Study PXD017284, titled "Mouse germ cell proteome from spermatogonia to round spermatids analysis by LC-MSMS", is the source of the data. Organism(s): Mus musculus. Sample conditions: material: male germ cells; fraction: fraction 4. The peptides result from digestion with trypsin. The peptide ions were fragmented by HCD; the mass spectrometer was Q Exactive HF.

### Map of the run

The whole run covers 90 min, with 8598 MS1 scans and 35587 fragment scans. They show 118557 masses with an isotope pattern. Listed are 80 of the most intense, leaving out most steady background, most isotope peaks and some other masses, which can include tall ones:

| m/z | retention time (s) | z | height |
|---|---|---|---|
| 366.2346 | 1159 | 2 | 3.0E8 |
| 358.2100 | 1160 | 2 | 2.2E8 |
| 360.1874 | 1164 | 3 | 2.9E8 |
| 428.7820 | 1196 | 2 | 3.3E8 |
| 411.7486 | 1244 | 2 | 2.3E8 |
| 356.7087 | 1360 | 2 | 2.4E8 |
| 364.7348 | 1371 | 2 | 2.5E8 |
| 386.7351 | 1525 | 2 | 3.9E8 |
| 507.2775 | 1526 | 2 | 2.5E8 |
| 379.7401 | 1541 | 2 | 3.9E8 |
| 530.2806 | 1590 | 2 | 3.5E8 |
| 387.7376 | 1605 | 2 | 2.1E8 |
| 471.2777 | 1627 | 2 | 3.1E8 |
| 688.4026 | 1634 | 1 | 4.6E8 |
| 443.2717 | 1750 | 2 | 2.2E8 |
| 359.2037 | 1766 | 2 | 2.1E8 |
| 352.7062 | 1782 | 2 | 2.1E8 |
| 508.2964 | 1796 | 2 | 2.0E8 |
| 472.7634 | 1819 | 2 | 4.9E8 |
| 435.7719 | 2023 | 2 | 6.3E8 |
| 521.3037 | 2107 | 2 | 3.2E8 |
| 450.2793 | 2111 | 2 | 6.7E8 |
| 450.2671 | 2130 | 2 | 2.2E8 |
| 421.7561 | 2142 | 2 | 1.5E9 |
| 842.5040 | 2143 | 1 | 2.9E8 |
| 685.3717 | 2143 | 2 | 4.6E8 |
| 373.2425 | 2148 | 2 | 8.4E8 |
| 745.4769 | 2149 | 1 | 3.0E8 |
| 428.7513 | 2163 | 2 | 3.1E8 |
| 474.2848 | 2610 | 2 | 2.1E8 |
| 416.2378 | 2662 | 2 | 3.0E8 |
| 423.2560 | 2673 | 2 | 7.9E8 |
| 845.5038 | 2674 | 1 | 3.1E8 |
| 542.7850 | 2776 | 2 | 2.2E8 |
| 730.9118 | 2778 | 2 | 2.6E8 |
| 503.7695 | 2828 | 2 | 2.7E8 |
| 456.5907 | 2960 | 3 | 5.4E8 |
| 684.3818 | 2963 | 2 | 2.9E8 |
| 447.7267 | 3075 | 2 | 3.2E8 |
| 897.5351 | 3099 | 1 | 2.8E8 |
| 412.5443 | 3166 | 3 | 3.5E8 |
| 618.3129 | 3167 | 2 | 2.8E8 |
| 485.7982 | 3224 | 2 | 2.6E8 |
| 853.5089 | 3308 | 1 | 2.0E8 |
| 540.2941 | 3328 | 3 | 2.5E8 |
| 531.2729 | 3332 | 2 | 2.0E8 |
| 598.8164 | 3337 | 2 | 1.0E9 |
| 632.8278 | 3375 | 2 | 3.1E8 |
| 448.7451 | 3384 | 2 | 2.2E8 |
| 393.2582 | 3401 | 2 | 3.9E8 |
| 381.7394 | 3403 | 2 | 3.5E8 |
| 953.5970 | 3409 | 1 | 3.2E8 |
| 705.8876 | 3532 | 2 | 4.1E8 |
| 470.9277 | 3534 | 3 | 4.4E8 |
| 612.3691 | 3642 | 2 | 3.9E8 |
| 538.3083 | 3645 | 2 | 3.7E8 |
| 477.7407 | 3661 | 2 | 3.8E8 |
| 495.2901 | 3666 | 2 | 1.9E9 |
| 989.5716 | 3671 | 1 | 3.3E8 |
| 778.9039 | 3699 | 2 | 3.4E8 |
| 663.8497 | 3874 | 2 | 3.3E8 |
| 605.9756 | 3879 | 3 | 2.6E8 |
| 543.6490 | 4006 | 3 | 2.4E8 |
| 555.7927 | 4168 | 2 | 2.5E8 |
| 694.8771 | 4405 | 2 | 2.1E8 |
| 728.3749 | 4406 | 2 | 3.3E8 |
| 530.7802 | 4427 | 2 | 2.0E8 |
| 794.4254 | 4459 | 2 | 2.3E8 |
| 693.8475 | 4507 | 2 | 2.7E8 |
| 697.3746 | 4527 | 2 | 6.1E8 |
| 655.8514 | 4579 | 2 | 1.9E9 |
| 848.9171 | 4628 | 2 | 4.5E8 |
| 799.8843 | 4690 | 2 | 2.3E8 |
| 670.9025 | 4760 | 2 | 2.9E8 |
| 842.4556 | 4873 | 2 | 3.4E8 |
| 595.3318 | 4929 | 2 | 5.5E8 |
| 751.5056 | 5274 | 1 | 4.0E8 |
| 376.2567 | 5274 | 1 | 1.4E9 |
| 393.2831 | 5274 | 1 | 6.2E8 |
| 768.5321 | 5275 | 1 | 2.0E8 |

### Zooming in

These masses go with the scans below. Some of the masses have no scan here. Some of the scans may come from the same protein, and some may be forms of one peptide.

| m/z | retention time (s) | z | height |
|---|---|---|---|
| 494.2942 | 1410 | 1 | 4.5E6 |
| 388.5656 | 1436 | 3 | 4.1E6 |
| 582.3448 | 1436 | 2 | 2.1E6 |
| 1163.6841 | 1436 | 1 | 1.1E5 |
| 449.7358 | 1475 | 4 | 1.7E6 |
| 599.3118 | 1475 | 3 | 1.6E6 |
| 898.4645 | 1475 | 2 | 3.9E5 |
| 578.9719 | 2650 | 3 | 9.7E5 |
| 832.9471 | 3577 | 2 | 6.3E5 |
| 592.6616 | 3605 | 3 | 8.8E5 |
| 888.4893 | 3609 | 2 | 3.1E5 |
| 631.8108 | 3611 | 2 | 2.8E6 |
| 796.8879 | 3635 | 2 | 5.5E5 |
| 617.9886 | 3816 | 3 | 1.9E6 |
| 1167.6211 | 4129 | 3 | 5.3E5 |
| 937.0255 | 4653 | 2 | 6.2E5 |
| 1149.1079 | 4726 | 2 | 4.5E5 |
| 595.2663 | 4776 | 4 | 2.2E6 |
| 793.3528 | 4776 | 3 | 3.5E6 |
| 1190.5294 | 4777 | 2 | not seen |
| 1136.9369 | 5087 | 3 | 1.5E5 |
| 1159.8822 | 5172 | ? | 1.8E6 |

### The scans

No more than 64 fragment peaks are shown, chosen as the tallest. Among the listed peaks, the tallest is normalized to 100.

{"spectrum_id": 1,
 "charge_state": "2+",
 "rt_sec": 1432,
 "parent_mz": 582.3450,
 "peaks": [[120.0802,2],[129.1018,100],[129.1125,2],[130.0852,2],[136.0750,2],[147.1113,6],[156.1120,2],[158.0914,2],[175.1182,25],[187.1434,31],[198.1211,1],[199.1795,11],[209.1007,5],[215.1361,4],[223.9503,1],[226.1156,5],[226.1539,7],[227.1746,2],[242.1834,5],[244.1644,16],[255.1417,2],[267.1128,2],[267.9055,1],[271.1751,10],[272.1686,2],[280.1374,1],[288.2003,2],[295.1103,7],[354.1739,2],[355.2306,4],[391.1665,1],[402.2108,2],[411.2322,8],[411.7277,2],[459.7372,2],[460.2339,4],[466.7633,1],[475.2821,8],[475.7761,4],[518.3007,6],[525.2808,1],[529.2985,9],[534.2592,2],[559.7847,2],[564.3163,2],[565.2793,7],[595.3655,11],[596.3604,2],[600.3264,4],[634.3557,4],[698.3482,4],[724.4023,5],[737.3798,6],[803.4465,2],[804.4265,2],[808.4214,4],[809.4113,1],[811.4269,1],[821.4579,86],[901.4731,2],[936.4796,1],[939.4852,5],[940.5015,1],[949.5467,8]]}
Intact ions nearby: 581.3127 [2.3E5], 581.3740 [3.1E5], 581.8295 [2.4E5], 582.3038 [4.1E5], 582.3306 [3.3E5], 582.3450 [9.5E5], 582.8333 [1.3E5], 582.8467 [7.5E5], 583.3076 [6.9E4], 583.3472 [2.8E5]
Fragment assignments:
mz,ion
175.1182,y1 +R
288.2003,y2 +L
595.3655,y5 +GHI
724.4023,y6 +E
821.4579,y7 +P
411.2322,y7²⁺
949.5467,y8 +K
475.2821,y8²⁺
215.1361,b2 +TL
158.0914,y1-NH3
271.1751,y2-NH3
803.4465,y7-H2O
804.4265,y7-NH3
466.7633,y8-NH3²⁺
187.1434,a2
226.1539,internal KP
242.1834,internal LK
129.1125,immonium R
Peptide: TLKPEGHILR
Match confidence: 0.99
Protein: Ribosome biogenesis protein NOP53 (Nop53, Q8BK35)
Probably co-isolated: LLQAHAPSTPK, 2+, precursor 581.83. Ions: y1 147.1113, b2 227.1746, y2 244.1644, b3 355.2306, y5 529.2985, y8 808.4214, y9 936.4796

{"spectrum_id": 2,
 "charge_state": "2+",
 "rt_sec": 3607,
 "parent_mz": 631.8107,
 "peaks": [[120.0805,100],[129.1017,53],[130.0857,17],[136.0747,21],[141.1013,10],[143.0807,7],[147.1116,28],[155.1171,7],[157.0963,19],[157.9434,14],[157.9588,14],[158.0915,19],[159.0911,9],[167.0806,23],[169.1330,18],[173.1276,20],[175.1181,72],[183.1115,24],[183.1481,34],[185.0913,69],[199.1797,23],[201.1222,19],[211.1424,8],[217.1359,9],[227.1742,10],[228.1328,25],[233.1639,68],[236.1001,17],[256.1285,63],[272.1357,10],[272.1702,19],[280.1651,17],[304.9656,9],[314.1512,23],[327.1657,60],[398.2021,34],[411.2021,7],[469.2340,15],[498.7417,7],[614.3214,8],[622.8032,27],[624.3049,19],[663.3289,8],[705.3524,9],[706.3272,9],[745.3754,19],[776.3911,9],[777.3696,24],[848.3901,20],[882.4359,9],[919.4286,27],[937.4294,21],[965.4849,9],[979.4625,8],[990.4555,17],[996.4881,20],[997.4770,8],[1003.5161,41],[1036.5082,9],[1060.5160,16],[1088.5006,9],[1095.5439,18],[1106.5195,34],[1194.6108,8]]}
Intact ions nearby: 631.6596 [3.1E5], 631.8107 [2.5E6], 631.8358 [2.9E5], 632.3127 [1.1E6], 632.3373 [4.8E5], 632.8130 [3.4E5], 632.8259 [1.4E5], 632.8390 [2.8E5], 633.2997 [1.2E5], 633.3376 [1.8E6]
Fragment assignments: none
Peptide: unidentified

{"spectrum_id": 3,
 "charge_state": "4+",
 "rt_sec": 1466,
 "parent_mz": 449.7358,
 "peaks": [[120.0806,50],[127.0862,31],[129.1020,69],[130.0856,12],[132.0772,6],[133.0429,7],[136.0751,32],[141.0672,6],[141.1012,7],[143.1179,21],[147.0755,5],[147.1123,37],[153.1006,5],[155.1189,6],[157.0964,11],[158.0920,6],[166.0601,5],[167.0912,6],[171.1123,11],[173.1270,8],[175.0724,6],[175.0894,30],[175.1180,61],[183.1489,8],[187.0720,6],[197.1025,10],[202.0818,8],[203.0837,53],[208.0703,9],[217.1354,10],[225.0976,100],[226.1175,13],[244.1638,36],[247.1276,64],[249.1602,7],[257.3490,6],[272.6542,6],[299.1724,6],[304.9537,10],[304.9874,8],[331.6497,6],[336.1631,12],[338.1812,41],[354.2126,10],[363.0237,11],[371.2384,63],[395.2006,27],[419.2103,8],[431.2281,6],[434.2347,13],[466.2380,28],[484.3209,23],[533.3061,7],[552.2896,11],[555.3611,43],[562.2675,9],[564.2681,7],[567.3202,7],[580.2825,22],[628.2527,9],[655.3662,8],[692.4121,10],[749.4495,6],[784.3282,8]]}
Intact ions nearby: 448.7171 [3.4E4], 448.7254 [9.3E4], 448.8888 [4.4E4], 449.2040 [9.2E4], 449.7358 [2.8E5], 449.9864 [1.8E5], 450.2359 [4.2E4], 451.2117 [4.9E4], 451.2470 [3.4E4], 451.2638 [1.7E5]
Fragment assignments:
mz,ion
175.1180,y1 +R
371.2384,y3 +PV
484.3209,y4 +L
555.3611,y5 +A
692.4121,y6 +H
225.0976,b2 +SH
338.1812,b3 +I
395.2006,b4 +G
466.2380,b5 +A
580.2825,b6 +N
158.0920,y1-NH3
354.2126,y3-NH3
562.2675,b6-H2O
197.1025,a2
552.2896,a6
Peptide: SHIGANPQNQGHALPVR
Match confidence: 0.99
Protein: Mitochondrial ribonuclease P catalytic subunit (Prorp, Q8JZY4)

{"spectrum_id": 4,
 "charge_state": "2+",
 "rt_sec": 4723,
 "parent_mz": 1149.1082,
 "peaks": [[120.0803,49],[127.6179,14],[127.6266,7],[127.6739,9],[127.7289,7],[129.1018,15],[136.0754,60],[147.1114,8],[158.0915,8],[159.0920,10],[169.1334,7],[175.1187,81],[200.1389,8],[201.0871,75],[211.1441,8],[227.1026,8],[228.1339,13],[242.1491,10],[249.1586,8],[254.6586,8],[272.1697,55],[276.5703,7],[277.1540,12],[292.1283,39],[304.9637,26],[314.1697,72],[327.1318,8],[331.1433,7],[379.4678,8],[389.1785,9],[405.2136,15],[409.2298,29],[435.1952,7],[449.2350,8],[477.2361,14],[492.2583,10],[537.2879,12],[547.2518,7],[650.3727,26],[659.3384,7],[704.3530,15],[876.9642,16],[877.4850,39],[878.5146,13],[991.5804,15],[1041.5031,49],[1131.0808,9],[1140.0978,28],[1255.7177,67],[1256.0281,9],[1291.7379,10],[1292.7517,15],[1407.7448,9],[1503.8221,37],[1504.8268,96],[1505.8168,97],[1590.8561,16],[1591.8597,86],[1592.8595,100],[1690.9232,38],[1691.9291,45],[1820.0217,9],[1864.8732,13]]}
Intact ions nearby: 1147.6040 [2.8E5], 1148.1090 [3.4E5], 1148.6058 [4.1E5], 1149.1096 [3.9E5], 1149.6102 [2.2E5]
Fragment assignments:
mz,ion
175.1187,y1 +R
272.1697,y2 +P
409.2298,y3 +H
537.2879,y4 +Q
650.3727,y5 +L
1291.7379,y11
1503.8221,y13 +PD
1590.8561,y14 +S
201.0871,b2 +AE
314.1697,b3 +L
477.2361,b4 +Y
704.3530,b6 +QV
158.0915,y1-NH3
449.2350,a4
405.2136,internal LYQ
136.0754,immonium Y
1292.7517,y11 13C
1504.8268,y13 13C
1591.8597,y14 13C
1592.8595,y14 13C2
Peptide: AELYQVSPDSTLLQVLQHPR with an M+3 precursor
Match confidence: 0.99
Protein: Tetratricopeptide repeat protein 4 (Ttc4, Q8R3H9)

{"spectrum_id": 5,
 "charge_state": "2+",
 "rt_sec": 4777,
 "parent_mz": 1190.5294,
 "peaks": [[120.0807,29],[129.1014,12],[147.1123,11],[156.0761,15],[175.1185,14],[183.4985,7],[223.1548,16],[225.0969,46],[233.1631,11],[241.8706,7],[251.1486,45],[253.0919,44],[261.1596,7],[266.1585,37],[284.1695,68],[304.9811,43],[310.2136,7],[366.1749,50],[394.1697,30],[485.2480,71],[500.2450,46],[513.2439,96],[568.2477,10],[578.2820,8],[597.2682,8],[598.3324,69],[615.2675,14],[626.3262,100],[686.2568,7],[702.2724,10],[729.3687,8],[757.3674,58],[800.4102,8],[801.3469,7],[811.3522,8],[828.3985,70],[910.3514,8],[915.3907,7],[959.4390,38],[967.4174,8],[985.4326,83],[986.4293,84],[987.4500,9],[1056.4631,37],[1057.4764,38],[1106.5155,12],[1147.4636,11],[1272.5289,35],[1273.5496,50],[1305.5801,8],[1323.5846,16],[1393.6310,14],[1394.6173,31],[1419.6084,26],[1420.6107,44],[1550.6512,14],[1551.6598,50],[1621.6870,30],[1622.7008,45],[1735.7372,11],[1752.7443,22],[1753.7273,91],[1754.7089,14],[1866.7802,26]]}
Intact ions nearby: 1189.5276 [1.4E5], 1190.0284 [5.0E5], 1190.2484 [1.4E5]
Fragment assignments:
mz,ion
147.1123,y1 +K
284.1695,y2 +H
500.2450,y4 +SE
615.2675,y5 +D
801.3469,y6 +W
985.4326,y8 +PS
1056.4631,y9 +A
1272.5289,y11 +SE
1419.6084,y12 +F
1550.6512,y13 +M
1621.6870,y14 +A
811.3522,y14²⁺
1752.7443,y15 +M
261.1596,b2 +FI
513.2439,b4 +DH
626.3262,b5 +L
757.3674,b6 +M
828.3985,b7 +A
959.4390,b8 +M
1106.5155,b9 +F
597.2682,b10²⁺ +S
1393.6310,b12 +EA
129.1014,y1-H2O
266.1585,y2-H2O
967.4174,y8-H2O
1735.7372,y15-NH3
233.1631,a2
485.2480,a4
598.3324,a5
729.3687,a6
800.4102,a7
223.1548,internal HL-CO
225.0969,internal DH-CO
251.1486,internal HL
253.0919,internal DH
366.1749,internal IDH
702.2724,internal PSWDSE
120.0807,immonium F
986.4293,y8 13C
1420.6107,y12 13C
1551.6598,y13 13C
1622.7008,y14 13C
Peptide: FIDHLMAMFSEAPSWDSEHK with an M+2 precursor
Match confidence: 0.99
Protein: Tetratricopeptide repeat protein 4 (Ttc4, Q8R3H9)

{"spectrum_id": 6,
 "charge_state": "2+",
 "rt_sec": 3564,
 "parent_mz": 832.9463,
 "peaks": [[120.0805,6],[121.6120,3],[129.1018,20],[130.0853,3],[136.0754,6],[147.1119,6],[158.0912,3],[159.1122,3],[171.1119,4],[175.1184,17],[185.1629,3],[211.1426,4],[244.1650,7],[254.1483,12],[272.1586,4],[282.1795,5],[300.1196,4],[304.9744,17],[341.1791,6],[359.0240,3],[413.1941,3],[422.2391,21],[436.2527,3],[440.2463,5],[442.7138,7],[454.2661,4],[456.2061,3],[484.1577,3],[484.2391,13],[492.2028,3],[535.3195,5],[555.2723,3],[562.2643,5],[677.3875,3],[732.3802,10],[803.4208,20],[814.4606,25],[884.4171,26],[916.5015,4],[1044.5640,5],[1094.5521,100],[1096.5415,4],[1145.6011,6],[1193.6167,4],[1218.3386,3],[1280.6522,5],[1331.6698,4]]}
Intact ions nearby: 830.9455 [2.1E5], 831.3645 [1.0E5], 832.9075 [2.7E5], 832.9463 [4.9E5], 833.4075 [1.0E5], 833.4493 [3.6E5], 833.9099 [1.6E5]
Fragment assignments:
mz,ion
175.1184,y1 +R
884.4171,y8
442.7138,y8²⁺
1094.5521,y10 +PL
1193.6167,y11 +V
1280.6522,y12 +S
171.1119,b2 +LG
272.1586,b3 +T
158.0912,y1-NH3
254.1483,b3-H2O
454.2661,b5-H2O
244.1650,a3
211.1426,internal PL
Peptide: LGTLSVPLPPAQNSDR
Match confidence: 0.90
Protein: DNA-directed RNA polymerase I subunit RPA49 (Polr1e, Q8K202)
Probably co-isolated: SVM(ox)DATQIAGLNC(cam)LR, 2+, precursor 832.90. Ions: y6 732.3802, y8 916.5015, y10 1145.6011, y12 1331.6698

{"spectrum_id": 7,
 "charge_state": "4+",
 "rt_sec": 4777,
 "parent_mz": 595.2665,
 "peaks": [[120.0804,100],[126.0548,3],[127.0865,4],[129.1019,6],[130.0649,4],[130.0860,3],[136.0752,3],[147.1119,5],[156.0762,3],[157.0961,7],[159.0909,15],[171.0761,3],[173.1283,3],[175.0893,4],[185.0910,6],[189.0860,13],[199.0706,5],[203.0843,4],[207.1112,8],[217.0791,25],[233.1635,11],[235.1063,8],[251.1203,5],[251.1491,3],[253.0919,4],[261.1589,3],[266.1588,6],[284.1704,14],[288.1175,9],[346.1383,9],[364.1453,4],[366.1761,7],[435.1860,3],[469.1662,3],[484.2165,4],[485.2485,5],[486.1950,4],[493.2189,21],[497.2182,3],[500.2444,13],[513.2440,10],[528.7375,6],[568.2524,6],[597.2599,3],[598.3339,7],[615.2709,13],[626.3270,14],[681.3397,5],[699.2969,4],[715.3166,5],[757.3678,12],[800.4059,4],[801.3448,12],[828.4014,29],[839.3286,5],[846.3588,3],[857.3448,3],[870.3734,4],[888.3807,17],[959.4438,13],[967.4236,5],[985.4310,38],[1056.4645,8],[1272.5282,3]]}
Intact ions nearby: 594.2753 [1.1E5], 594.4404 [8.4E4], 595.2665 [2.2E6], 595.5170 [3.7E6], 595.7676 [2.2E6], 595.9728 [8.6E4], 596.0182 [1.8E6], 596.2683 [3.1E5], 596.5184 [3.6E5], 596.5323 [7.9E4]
Fragment assignments:
mz,ion
147.1119,y1 +K
284.1704,y2 +H
207.1112,y3²⁺ +E
500.2444,y4 +S
615.2709,y5 +D
801.3448,y6 +W
888.3807,y7 +S
985.4310,y8 +P
493.2189,y8²⁺
1056.4645,y9 +A
528.7375,y9²⁺
261.1589,b2 +FI
513.2440,b4 +DH
626.3270,b5 +L
757.3678,b6 +M
828.4014,b7 +A
959.4438,b8 +M
129.1019,y1-H2O
130.0860,y1-NH3
266.1588,y2-H2O
597.2599,y5-H2O
870.3734,y7-H2O
967.4236,y8-H2O
484.2165,y8-H2O²⁺
233.1635,a2
485.2485,a4
598.3339,a5
800.4059,a7
157.0961,internal PS-CO
175.0893,internal MA-CO
185.0910,internal PS
189.0860,internal SE-CO
199.0706,internal SE-H2O
203.0843,internal MA
217.0791,internal SE
235.1063,internal FS
251.1491,internal HL
253.0919,internal DH
288.1175,internal SEA
366.1761,internal IDH
435.1860,internal FSEA
469.1662,internal DSEH
486.1950,internal PSWD
497.2182,internal DHLM
120.0804,immonium F
159.0909,immonium W
Peptide: FIDHLMAMFSEAPSWDSEHK
Match confidence: 0.99
Protein: Tetratricopeptide repeat protein 4 (Ttc4, Q8R3H9)

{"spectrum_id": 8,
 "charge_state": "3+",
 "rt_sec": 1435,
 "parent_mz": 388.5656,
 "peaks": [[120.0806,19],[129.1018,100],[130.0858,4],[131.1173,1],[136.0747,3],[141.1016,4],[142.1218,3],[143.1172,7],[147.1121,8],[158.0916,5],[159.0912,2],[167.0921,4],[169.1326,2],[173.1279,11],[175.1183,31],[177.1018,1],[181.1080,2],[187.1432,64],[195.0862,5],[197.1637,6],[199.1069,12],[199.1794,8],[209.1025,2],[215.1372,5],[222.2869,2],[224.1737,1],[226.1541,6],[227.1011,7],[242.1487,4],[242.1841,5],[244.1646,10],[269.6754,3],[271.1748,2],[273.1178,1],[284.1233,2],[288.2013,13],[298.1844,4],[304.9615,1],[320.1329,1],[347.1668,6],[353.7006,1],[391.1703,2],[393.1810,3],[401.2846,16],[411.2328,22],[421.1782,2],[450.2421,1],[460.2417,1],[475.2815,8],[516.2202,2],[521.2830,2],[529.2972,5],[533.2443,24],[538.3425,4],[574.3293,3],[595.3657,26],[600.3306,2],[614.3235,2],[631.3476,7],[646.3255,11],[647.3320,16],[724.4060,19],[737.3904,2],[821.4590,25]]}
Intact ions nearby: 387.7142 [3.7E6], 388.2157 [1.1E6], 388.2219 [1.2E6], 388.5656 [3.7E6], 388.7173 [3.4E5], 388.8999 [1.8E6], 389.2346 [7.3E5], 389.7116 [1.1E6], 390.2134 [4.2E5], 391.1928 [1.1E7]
The same neutral mass as scan 1, at another charge and at about the same time. Shared peaks include that scan's b2, y1, y2, y5, y6, y7, y7²⁺ and y8²⁺.
Fragment assignments:
mz,ion
175.1183,y1 +R
288.2013,y2 +L
401.2846,y3 +I
538.3425,y4 +H
269.6754,y4²⁺
595.3657,y5 +G
298.1844,y5²⁺
724.4060,y6 +E
821.4590,y7 +P
411.2328,y7²⁺
475.2815,y8²⁺ +K
215.1372,b2 +TL
158.0916,y1-NH3
271.1748,y2-NH3
353.7006,y6-H2O²⁺
187.1432,a2
167.0921,internal GH-CO
195.0862,internal GH
199.1069,internal PE-CO
226.1541,internal KP
227.1011,internal PE
242.1841,internal LK
284.1233,internal PEG
421.1782,internal PEGH
Peptide: TLKPEGHILR
Match confidence: 0.99
Protein: Ribosome biogenesis protein NOP53 (Nop53, Q8BK35)

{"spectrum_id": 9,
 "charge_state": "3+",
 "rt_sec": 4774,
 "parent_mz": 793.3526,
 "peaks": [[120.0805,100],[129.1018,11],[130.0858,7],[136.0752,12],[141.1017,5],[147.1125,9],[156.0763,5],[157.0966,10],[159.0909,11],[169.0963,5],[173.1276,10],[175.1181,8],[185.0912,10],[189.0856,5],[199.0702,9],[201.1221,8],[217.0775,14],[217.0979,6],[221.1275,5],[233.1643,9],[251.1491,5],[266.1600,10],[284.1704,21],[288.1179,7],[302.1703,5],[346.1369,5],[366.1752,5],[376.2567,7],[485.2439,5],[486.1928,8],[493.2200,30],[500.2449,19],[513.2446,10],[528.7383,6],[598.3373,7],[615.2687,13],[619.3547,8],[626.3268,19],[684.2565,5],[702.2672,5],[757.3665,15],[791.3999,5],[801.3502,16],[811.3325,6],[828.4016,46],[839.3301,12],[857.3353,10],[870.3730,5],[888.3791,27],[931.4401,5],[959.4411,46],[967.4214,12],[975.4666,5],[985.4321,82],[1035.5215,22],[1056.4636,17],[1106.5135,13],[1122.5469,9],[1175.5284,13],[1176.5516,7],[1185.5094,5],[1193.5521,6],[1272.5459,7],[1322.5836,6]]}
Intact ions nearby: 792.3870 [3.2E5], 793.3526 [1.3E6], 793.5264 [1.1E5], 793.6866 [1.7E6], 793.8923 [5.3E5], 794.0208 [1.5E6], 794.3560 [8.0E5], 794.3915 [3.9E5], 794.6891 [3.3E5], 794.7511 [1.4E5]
Same neutral mass as scan 7, in a different charge state and at about the same time. The peaks in common include that scan's y4, y5, y6, y7, y8, y8²⁺, y9 and y9²⁺.
Fragment assignments:
mz,ion
147.1125,y1 +K
284.1704,y2 +H
500.2449,y4 +SE
615.2687,y5 +D
801.3502,y6 +W
888.3791,y7 +S
985.4321,y8 +P
493.2200,y8²⁺
1056.4636,y9 +A
528.7383,y9²⁺
1185.5094,y10 +E
1272.5459,y11 +S
513.2446,b4
626.3268,b5 +L
757.3665,b6 +M
828.4016,b7 +A
959.4411,b8 +M
1106.5135,b9 +F
1193.5521,b10 +S
1322.5836,b11 +E
129.1018,y1-H2O
130.0858,y1-NH3
266.1600,y2-H2O
870.3730,y7-H2O
967.4214,y8-H2O
1175.5284,b10-H2O
233.1643,a2
141.1017,internal AP-CO
157.0966,internal PS-CO
169.0963,internal AP
185.0912,internal PS
251.1491,internal HL
288.1179,internal SEA
366.1752,internal IDH
486.1928,internal PSWD
702.2672,internal PSWDSE
120.0805,immonium F
159.0909,immonium W
Peptide: FIDHLMAMFSEAPSWDSEHK
Match confidence: 0.99
Protein: Tetratricopeptide repeat protein 4 (Ttc4, Q8R3H9)

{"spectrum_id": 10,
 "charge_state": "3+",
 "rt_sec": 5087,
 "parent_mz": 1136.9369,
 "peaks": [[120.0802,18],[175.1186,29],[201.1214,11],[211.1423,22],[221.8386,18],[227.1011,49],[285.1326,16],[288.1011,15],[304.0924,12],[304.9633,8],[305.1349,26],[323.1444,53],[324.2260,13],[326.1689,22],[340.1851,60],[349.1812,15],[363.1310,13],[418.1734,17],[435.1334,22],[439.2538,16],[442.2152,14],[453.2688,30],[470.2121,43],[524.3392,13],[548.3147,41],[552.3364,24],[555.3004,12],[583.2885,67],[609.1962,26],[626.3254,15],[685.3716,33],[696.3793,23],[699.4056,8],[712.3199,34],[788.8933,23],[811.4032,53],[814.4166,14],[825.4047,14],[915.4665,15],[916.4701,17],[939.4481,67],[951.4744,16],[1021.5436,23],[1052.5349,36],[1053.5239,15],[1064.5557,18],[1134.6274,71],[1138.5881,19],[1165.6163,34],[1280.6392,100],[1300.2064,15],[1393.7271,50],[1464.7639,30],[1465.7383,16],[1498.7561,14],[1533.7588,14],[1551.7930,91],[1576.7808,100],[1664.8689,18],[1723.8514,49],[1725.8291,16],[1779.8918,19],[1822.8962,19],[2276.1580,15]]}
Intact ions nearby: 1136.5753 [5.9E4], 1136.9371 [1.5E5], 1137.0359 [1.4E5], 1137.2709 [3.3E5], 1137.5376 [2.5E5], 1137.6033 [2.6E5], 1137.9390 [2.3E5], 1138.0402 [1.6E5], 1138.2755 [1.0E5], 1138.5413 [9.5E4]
Fragment assignments:
mz,ion
175.1186,y1 +R
548.3147,y4 +PLY
685.3716,y5 +H
814.4166,y6 +E
951.4744,y7 +H
1064.5557,y8 +L
1280.6392,y10 +TD
1576.7808,y13 +PAQ
788.8933,y13²⁺
1723.8514,y14 +F
1822.8962,y15 +V
323.1444,b3 +GQH
470.2121,b4 +F
583.2885,b5 +L
696.3793,b6 +L
811.4032,b7 +D
1021.5436,b9 +PL
1134.6274,b10 +L
305.1349,b3-H2O
227.1011,b4-NH3²⁺
340.1851,b6-NH3²⁺
442.2152,a4
555.3004,a5
211.1423,internal PL
285.1326,internal HF
324.2260,internal PLL
326.1689,internal LDP
439.2538,internal LLDP
453.2688,internal LLPE
552.3364,internal PELLV
699.4056,internal PELLVF
120.0802,immonium F
Peptide: GQHFLLDPLLPELLVFPAQTDLHEHPLYR
Match confidence: 0.99
Protein: 28S rRNA (cytosine-C(5))-methyltransferase (Nsun5, Q8K4F6)

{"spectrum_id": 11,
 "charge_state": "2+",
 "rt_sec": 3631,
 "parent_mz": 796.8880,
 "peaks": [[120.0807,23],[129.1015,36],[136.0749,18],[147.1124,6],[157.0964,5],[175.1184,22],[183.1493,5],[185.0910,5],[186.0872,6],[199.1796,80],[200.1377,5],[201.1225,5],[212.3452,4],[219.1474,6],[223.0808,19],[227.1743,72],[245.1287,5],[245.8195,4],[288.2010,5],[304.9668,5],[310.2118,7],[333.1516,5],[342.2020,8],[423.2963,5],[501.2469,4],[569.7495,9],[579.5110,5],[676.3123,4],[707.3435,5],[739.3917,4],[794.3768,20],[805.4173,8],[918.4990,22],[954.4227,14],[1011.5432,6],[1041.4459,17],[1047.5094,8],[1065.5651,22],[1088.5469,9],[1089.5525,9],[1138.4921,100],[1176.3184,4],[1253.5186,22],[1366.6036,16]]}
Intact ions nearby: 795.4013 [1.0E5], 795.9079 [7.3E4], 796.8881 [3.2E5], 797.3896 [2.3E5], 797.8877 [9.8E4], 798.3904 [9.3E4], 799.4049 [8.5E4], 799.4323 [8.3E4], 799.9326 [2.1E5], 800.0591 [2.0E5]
Fragment assignments:
mz,ion
175.1184,y1 +R
707.3435,y7
794.3768,y8 +S
1041.4459,y10 +SC(cam)
1138.4921,y11 +P
569.7495,y11²⁺
1253.5186,y12 +D
1366.6036,y13 +L
227.1743,b2 +IL
199.1796,a2
157.0964,internal PS-CO
185.0910,internal PS
201.1225,internal LS
245.1287,internal ML
342.2020,internal LLD
Peptide: ILLDPSC(cam)SGSGMLSR
Match confidence: 0.99
Protein: 28S rRNA (cytosine-C(5))-methyltransferase (Nsun5, Q8K4F6)

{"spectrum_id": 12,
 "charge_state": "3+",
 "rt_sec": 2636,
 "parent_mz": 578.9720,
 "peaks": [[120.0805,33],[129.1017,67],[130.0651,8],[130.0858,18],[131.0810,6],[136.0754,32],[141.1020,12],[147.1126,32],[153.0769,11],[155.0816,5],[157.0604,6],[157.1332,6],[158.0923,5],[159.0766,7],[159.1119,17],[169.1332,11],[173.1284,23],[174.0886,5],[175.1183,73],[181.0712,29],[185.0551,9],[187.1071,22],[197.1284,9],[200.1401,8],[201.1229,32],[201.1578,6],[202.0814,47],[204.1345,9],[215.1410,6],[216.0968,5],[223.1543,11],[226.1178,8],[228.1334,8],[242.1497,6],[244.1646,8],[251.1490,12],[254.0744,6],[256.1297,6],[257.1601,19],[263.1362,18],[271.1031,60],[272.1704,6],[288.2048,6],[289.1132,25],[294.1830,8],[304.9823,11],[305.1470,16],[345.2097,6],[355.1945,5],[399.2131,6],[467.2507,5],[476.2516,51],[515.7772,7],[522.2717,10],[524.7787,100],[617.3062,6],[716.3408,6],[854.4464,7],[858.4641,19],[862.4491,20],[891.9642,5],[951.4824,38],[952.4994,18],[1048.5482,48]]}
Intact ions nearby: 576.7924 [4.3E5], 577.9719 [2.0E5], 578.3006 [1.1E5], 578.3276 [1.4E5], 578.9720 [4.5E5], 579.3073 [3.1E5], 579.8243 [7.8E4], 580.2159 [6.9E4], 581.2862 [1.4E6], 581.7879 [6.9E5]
Fragment assignments:
mz,ion
175.1183,y1 +R
272.1704,y2 +P
399.2131,y7²⁺
854.4464,y8 +G
476.2516,y9²⁺ +P
1048.5482,y10 +P
524.7787,y10²⁺
202.0814,b2 +SN
289.1132,b3 +S
158.0923,y1-NH3
467.2507,y9-H2O²⁺
515.7772,y10-H2O²⁺
185.0551,b2-NH3
271.1031,b3-H2O
174.0886,a2
155.0816,internal PG
159.1119,internal SV-CO
169.1332,internal VP-CO
173.1284,internal SL-CO
187.1071,internal SV
197.1284,internal VP
201.1229,internal SL
Peptide: SNSVSLVPPGSSHTLPR
Match confidence: 0.99
Protein: Rapamycin-insensitive companion of mTOR (Rictor, Q6QI06)

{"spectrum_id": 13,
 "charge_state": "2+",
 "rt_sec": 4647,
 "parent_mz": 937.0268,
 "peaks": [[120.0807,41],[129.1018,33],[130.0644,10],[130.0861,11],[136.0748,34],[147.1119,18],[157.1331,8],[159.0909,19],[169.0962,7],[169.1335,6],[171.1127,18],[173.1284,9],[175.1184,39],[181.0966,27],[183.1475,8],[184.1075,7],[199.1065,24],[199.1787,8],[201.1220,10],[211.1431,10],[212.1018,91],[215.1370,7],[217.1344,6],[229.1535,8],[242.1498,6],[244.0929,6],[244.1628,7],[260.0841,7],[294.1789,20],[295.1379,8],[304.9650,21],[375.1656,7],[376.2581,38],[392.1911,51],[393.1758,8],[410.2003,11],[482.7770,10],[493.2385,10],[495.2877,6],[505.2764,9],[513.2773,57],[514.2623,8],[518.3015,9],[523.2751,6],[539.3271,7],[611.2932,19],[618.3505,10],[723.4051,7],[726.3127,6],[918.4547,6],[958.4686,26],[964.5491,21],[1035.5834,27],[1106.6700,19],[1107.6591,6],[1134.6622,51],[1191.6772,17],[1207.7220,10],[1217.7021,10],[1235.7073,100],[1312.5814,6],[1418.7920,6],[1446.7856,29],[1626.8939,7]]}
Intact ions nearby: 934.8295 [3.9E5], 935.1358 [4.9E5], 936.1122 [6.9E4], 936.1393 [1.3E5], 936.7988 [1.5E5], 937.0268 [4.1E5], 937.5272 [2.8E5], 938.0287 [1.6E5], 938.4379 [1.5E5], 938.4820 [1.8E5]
Fragment assignments:
mz,ion
229.1535,y2 +LP
513.2773,b4
723.4051,b6 +PL
964.5491,b8 +LQ
482.7770,b8²⁺
1035.5834,b9 +A
518.3015,b9²⁺
1134.6622,b10 +V
1235.7073,b11 +T
618.3505,b11²⁺
1446.7856,b13 +PN
211.1431,y2-H2O
523.2751,y5-H2O
1217.7021,b11-H2O
1626.8939,b15-H2O
1418.7920,a13
410.2003,internal TPNP
Peptide: RIQDPLLQAVTPNPTLP
Match confidence: 0.99
Protein: tRNA (guanine-N(7)-)-methyltransferase (Mettl1, Q9Z120)

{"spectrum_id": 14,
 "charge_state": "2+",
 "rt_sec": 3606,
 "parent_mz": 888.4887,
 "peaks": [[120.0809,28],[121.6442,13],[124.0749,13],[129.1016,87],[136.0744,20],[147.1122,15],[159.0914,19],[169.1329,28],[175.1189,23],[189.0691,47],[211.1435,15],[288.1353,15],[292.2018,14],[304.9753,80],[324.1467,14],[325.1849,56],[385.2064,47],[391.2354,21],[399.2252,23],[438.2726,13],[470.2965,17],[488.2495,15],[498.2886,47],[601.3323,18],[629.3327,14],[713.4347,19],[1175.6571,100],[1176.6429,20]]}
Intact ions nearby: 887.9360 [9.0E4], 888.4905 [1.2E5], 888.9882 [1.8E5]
Fragment assignments:
mz,ion
175.1189,y1 +R
713.4347,y6
1175.6571,y10
211.1435,b2 +IP
438.2726,b4 +VQ
601.3323,b5 +Y
292.2018,b3-H2O
325.1849,internal PVQ
488.2495,internal PVQY
136.0744,immonium Y
Peptide: IPVQYPHEVPQISIR
Match confidence: 0.90
Protein: E3 ubiquitin-protein ligase RNF25 (Rnf25, Q9QZR0)

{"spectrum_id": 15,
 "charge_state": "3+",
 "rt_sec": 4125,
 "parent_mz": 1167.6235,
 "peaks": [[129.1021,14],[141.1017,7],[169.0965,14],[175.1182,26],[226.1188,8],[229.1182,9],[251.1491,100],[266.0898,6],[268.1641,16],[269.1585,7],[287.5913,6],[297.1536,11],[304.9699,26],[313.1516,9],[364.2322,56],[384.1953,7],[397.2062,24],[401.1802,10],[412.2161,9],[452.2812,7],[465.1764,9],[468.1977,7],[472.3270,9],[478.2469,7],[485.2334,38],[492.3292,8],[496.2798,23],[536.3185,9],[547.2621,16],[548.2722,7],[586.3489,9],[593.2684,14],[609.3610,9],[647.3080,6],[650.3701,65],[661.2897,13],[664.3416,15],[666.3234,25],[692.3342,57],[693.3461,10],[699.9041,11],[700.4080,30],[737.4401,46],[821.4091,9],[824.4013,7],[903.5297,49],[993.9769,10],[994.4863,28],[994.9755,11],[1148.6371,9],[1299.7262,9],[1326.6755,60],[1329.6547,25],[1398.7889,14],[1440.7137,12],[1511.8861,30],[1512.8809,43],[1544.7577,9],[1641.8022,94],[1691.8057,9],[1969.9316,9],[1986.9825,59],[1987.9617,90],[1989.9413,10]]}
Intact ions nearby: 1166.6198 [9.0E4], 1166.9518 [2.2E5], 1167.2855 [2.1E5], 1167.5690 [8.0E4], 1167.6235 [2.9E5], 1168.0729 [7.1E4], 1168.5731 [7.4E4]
Fragment assignments:
mz,ion
175.1182,y1 +R
472.3270,y4 +ALL
737.4401,y6 +HQ
1326.6755,y11
1440.7137,y12 +N
1986.9825,y18
993.9769,y18²⁺
251.1491,b2 +LH
364.2322,b3 +I
492.3292,b4 +K
903.5297,b8
452.2812,b8²⁺
536.3185,b10²⁺ +PA
1299.7262,b12 +VE
650.3701,b12²⁺
1398.7889,b13 +V
699.9041,b13²⁺
1511.8861,b14 +I
1969.9316,y18-NH3
141.1017,internal PA-CO
169.0965,internal PA
226.1188,internal PAG
229.1182,internal VE
268.1641,internal VPA
297.1536,internal PAGA
313.1516,internal PSQ
397.2062,internal PAVE
412.2161,internal PSQV
609.3610,internal PAVEVI
700.4080,b13²⁺ 13C
994.4863,y18²⁺ 13C
1512.8809,b14 13C
Peptide: LHIKPSQVPAVEVIPAGASYNPTFEDHQALLR with an M+3 precursor
Match confidence: 0.90
Protein: Ribosome biogenesis protein NOP53 (Nop53, Q8BK35)

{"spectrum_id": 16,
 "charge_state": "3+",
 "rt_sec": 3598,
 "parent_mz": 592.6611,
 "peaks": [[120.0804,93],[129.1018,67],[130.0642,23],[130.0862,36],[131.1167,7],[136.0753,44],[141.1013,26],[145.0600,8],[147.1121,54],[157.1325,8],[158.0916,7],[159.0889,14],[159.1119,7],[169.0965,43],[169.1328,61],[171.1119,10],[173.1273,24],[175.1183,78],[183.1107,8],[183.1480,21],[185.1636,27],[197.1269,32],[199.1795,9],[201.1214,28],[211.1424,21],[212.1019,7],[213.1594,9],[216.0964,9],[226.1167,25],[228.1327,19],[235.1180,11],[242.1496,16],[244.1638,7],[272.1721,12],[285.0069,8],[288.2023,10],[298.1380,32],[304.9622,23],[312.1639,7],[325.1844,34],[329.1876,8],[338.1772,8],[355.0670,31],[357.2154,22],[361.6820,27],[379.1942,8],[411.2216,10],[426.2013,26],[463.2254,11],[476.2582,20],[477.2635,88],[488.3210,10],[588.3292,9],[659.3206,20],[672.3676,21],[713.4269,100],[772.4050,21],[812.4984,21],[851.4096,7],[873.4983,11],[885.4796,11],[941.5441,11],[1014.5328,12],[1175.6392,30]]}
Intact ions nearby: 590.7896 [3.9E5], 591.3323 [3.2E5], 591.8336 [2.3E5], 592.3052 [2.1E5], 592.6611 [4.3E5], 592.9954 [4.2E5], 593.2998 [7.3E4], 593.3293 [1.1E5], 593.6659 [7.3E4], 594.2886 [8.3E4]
The same neutral mass as scan 14, at another charge and at about the same time. Shared peaks include scan 14's b2, y1, y6 and y10.
Fragment assignments:
mz,ion
175.1183,y1 +R
288.2023,y2 +I
488.3210,y4 +IS
713.4269,y6 +PQ
357.2154,y6²⁺
812.4984,y7 +V
941.5441,y8 +E
1175.6392,y10 +PH
588.3292,y10²⁺
211.1424,b2 +IP
158.0916,y1-NH3
183.1480,a2
325.1844,internal PVQ
463.2254,internal PHEV
136.0753,immonium Y
Peptide: IPVQYPHEVPQISIR
Match confidence: 0.99
Protein: E3 ubiquitin-protein ligase RNF25 (Rnf25, Q9QZR0)

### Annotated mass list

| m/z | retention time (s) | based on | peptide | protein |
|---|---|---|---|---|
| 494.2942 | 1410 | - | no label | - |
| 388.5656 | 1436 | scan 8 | TLKPEGHILR | Nop53 |
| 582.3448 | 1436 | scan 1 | TLKPEGHILR | Nop53 |
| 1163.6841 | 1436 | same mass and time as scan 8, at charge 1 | TLKPEGHILR | Nop53 |
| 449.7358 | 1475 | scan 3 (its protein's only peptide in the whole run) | SHIGANPQNQGHALPVR | Prorp (rests on one peptide) |
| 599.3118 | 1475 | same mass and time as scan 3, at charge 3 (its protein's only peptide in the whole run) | SHIGANPQNQGHALPVR | Prorp (rests on one peptide) |
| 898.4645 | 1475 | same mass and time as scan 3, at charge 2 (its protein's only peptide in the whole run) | SHIGANPQNQGHALPVR | Prorp (rests on one peptide) |
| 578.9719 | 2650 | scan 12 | SNSVSLVPPGSSHTLPR | Rictor |
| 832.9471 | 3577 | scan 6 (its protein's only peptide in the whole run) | LGTLSVPLPPAQNSDR | Polr1e (rests on one peptide) |
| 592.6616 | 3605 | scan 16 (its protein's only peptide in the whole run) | IPVQYPHEVPQISIR | Rnf25 (rests on one peptide) |
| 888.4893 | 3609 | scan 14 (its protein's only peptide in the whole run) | IPVQYPHEVPQISIR | Rnf25 (rests on one peptide) |
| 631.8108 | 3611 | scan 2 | no label | - |
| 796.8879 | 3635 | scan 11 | ILLDPSC(cam)SGSGMLSR | Nsun5 |
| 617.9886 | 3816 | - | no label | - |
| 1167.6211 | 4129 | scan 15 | LHIKPSQVPAVEVIPAGASYNPTFEDHQALLR with an M+3 precursor | Nop53 |
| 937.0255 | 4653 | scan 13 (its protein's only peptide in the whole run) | RIQDPLLQAVTPNPTLP | Mettl1 (rests on one peptide) |
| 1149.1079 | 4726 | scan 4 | AELYQVSPDSTLLQVLQHPR with an M+3 precursor | Ttc4 |
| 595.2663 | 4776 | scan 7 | FIDHLMAMFSEAPSWDSEHK | Ttc4 |
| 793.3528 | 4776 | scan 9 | FIDHLMAMFSEAPSWDSEHK | Ttc4 |
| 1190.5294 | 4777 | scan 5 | FIDHLMAMFSEAPSWDSEHK with an M+2 precursor | Ttc4 |
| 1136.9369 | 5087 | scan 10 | GQHFLLDPLLPELLVFPAQTDLHEHPLYR | Nsun5 |
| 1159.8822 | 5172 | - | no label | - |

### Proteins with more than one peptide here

- Scans 1, 8 and 15: 2 peptides of Ribosome biogenesis protein NOP53 (Nop53, Q8BK35). These scans cover residues 228-259 and 436-445 of its 484 residues.
- Scans 4, 5, 7 and 9: 2 peptides of Tetratricopeptide repeat protein 4 (Ttc4, Q8R3H9). These scans cover residues 301-320 and 336-355 of its 386 residues.
- Scans 10 and 11: 2 peptides of 28S rRNA (cytosine-C(5))-methyltransferase (Nsun5, Q8K4F6). These scans cover residues 176-204 and 302-316 of its 465 residues.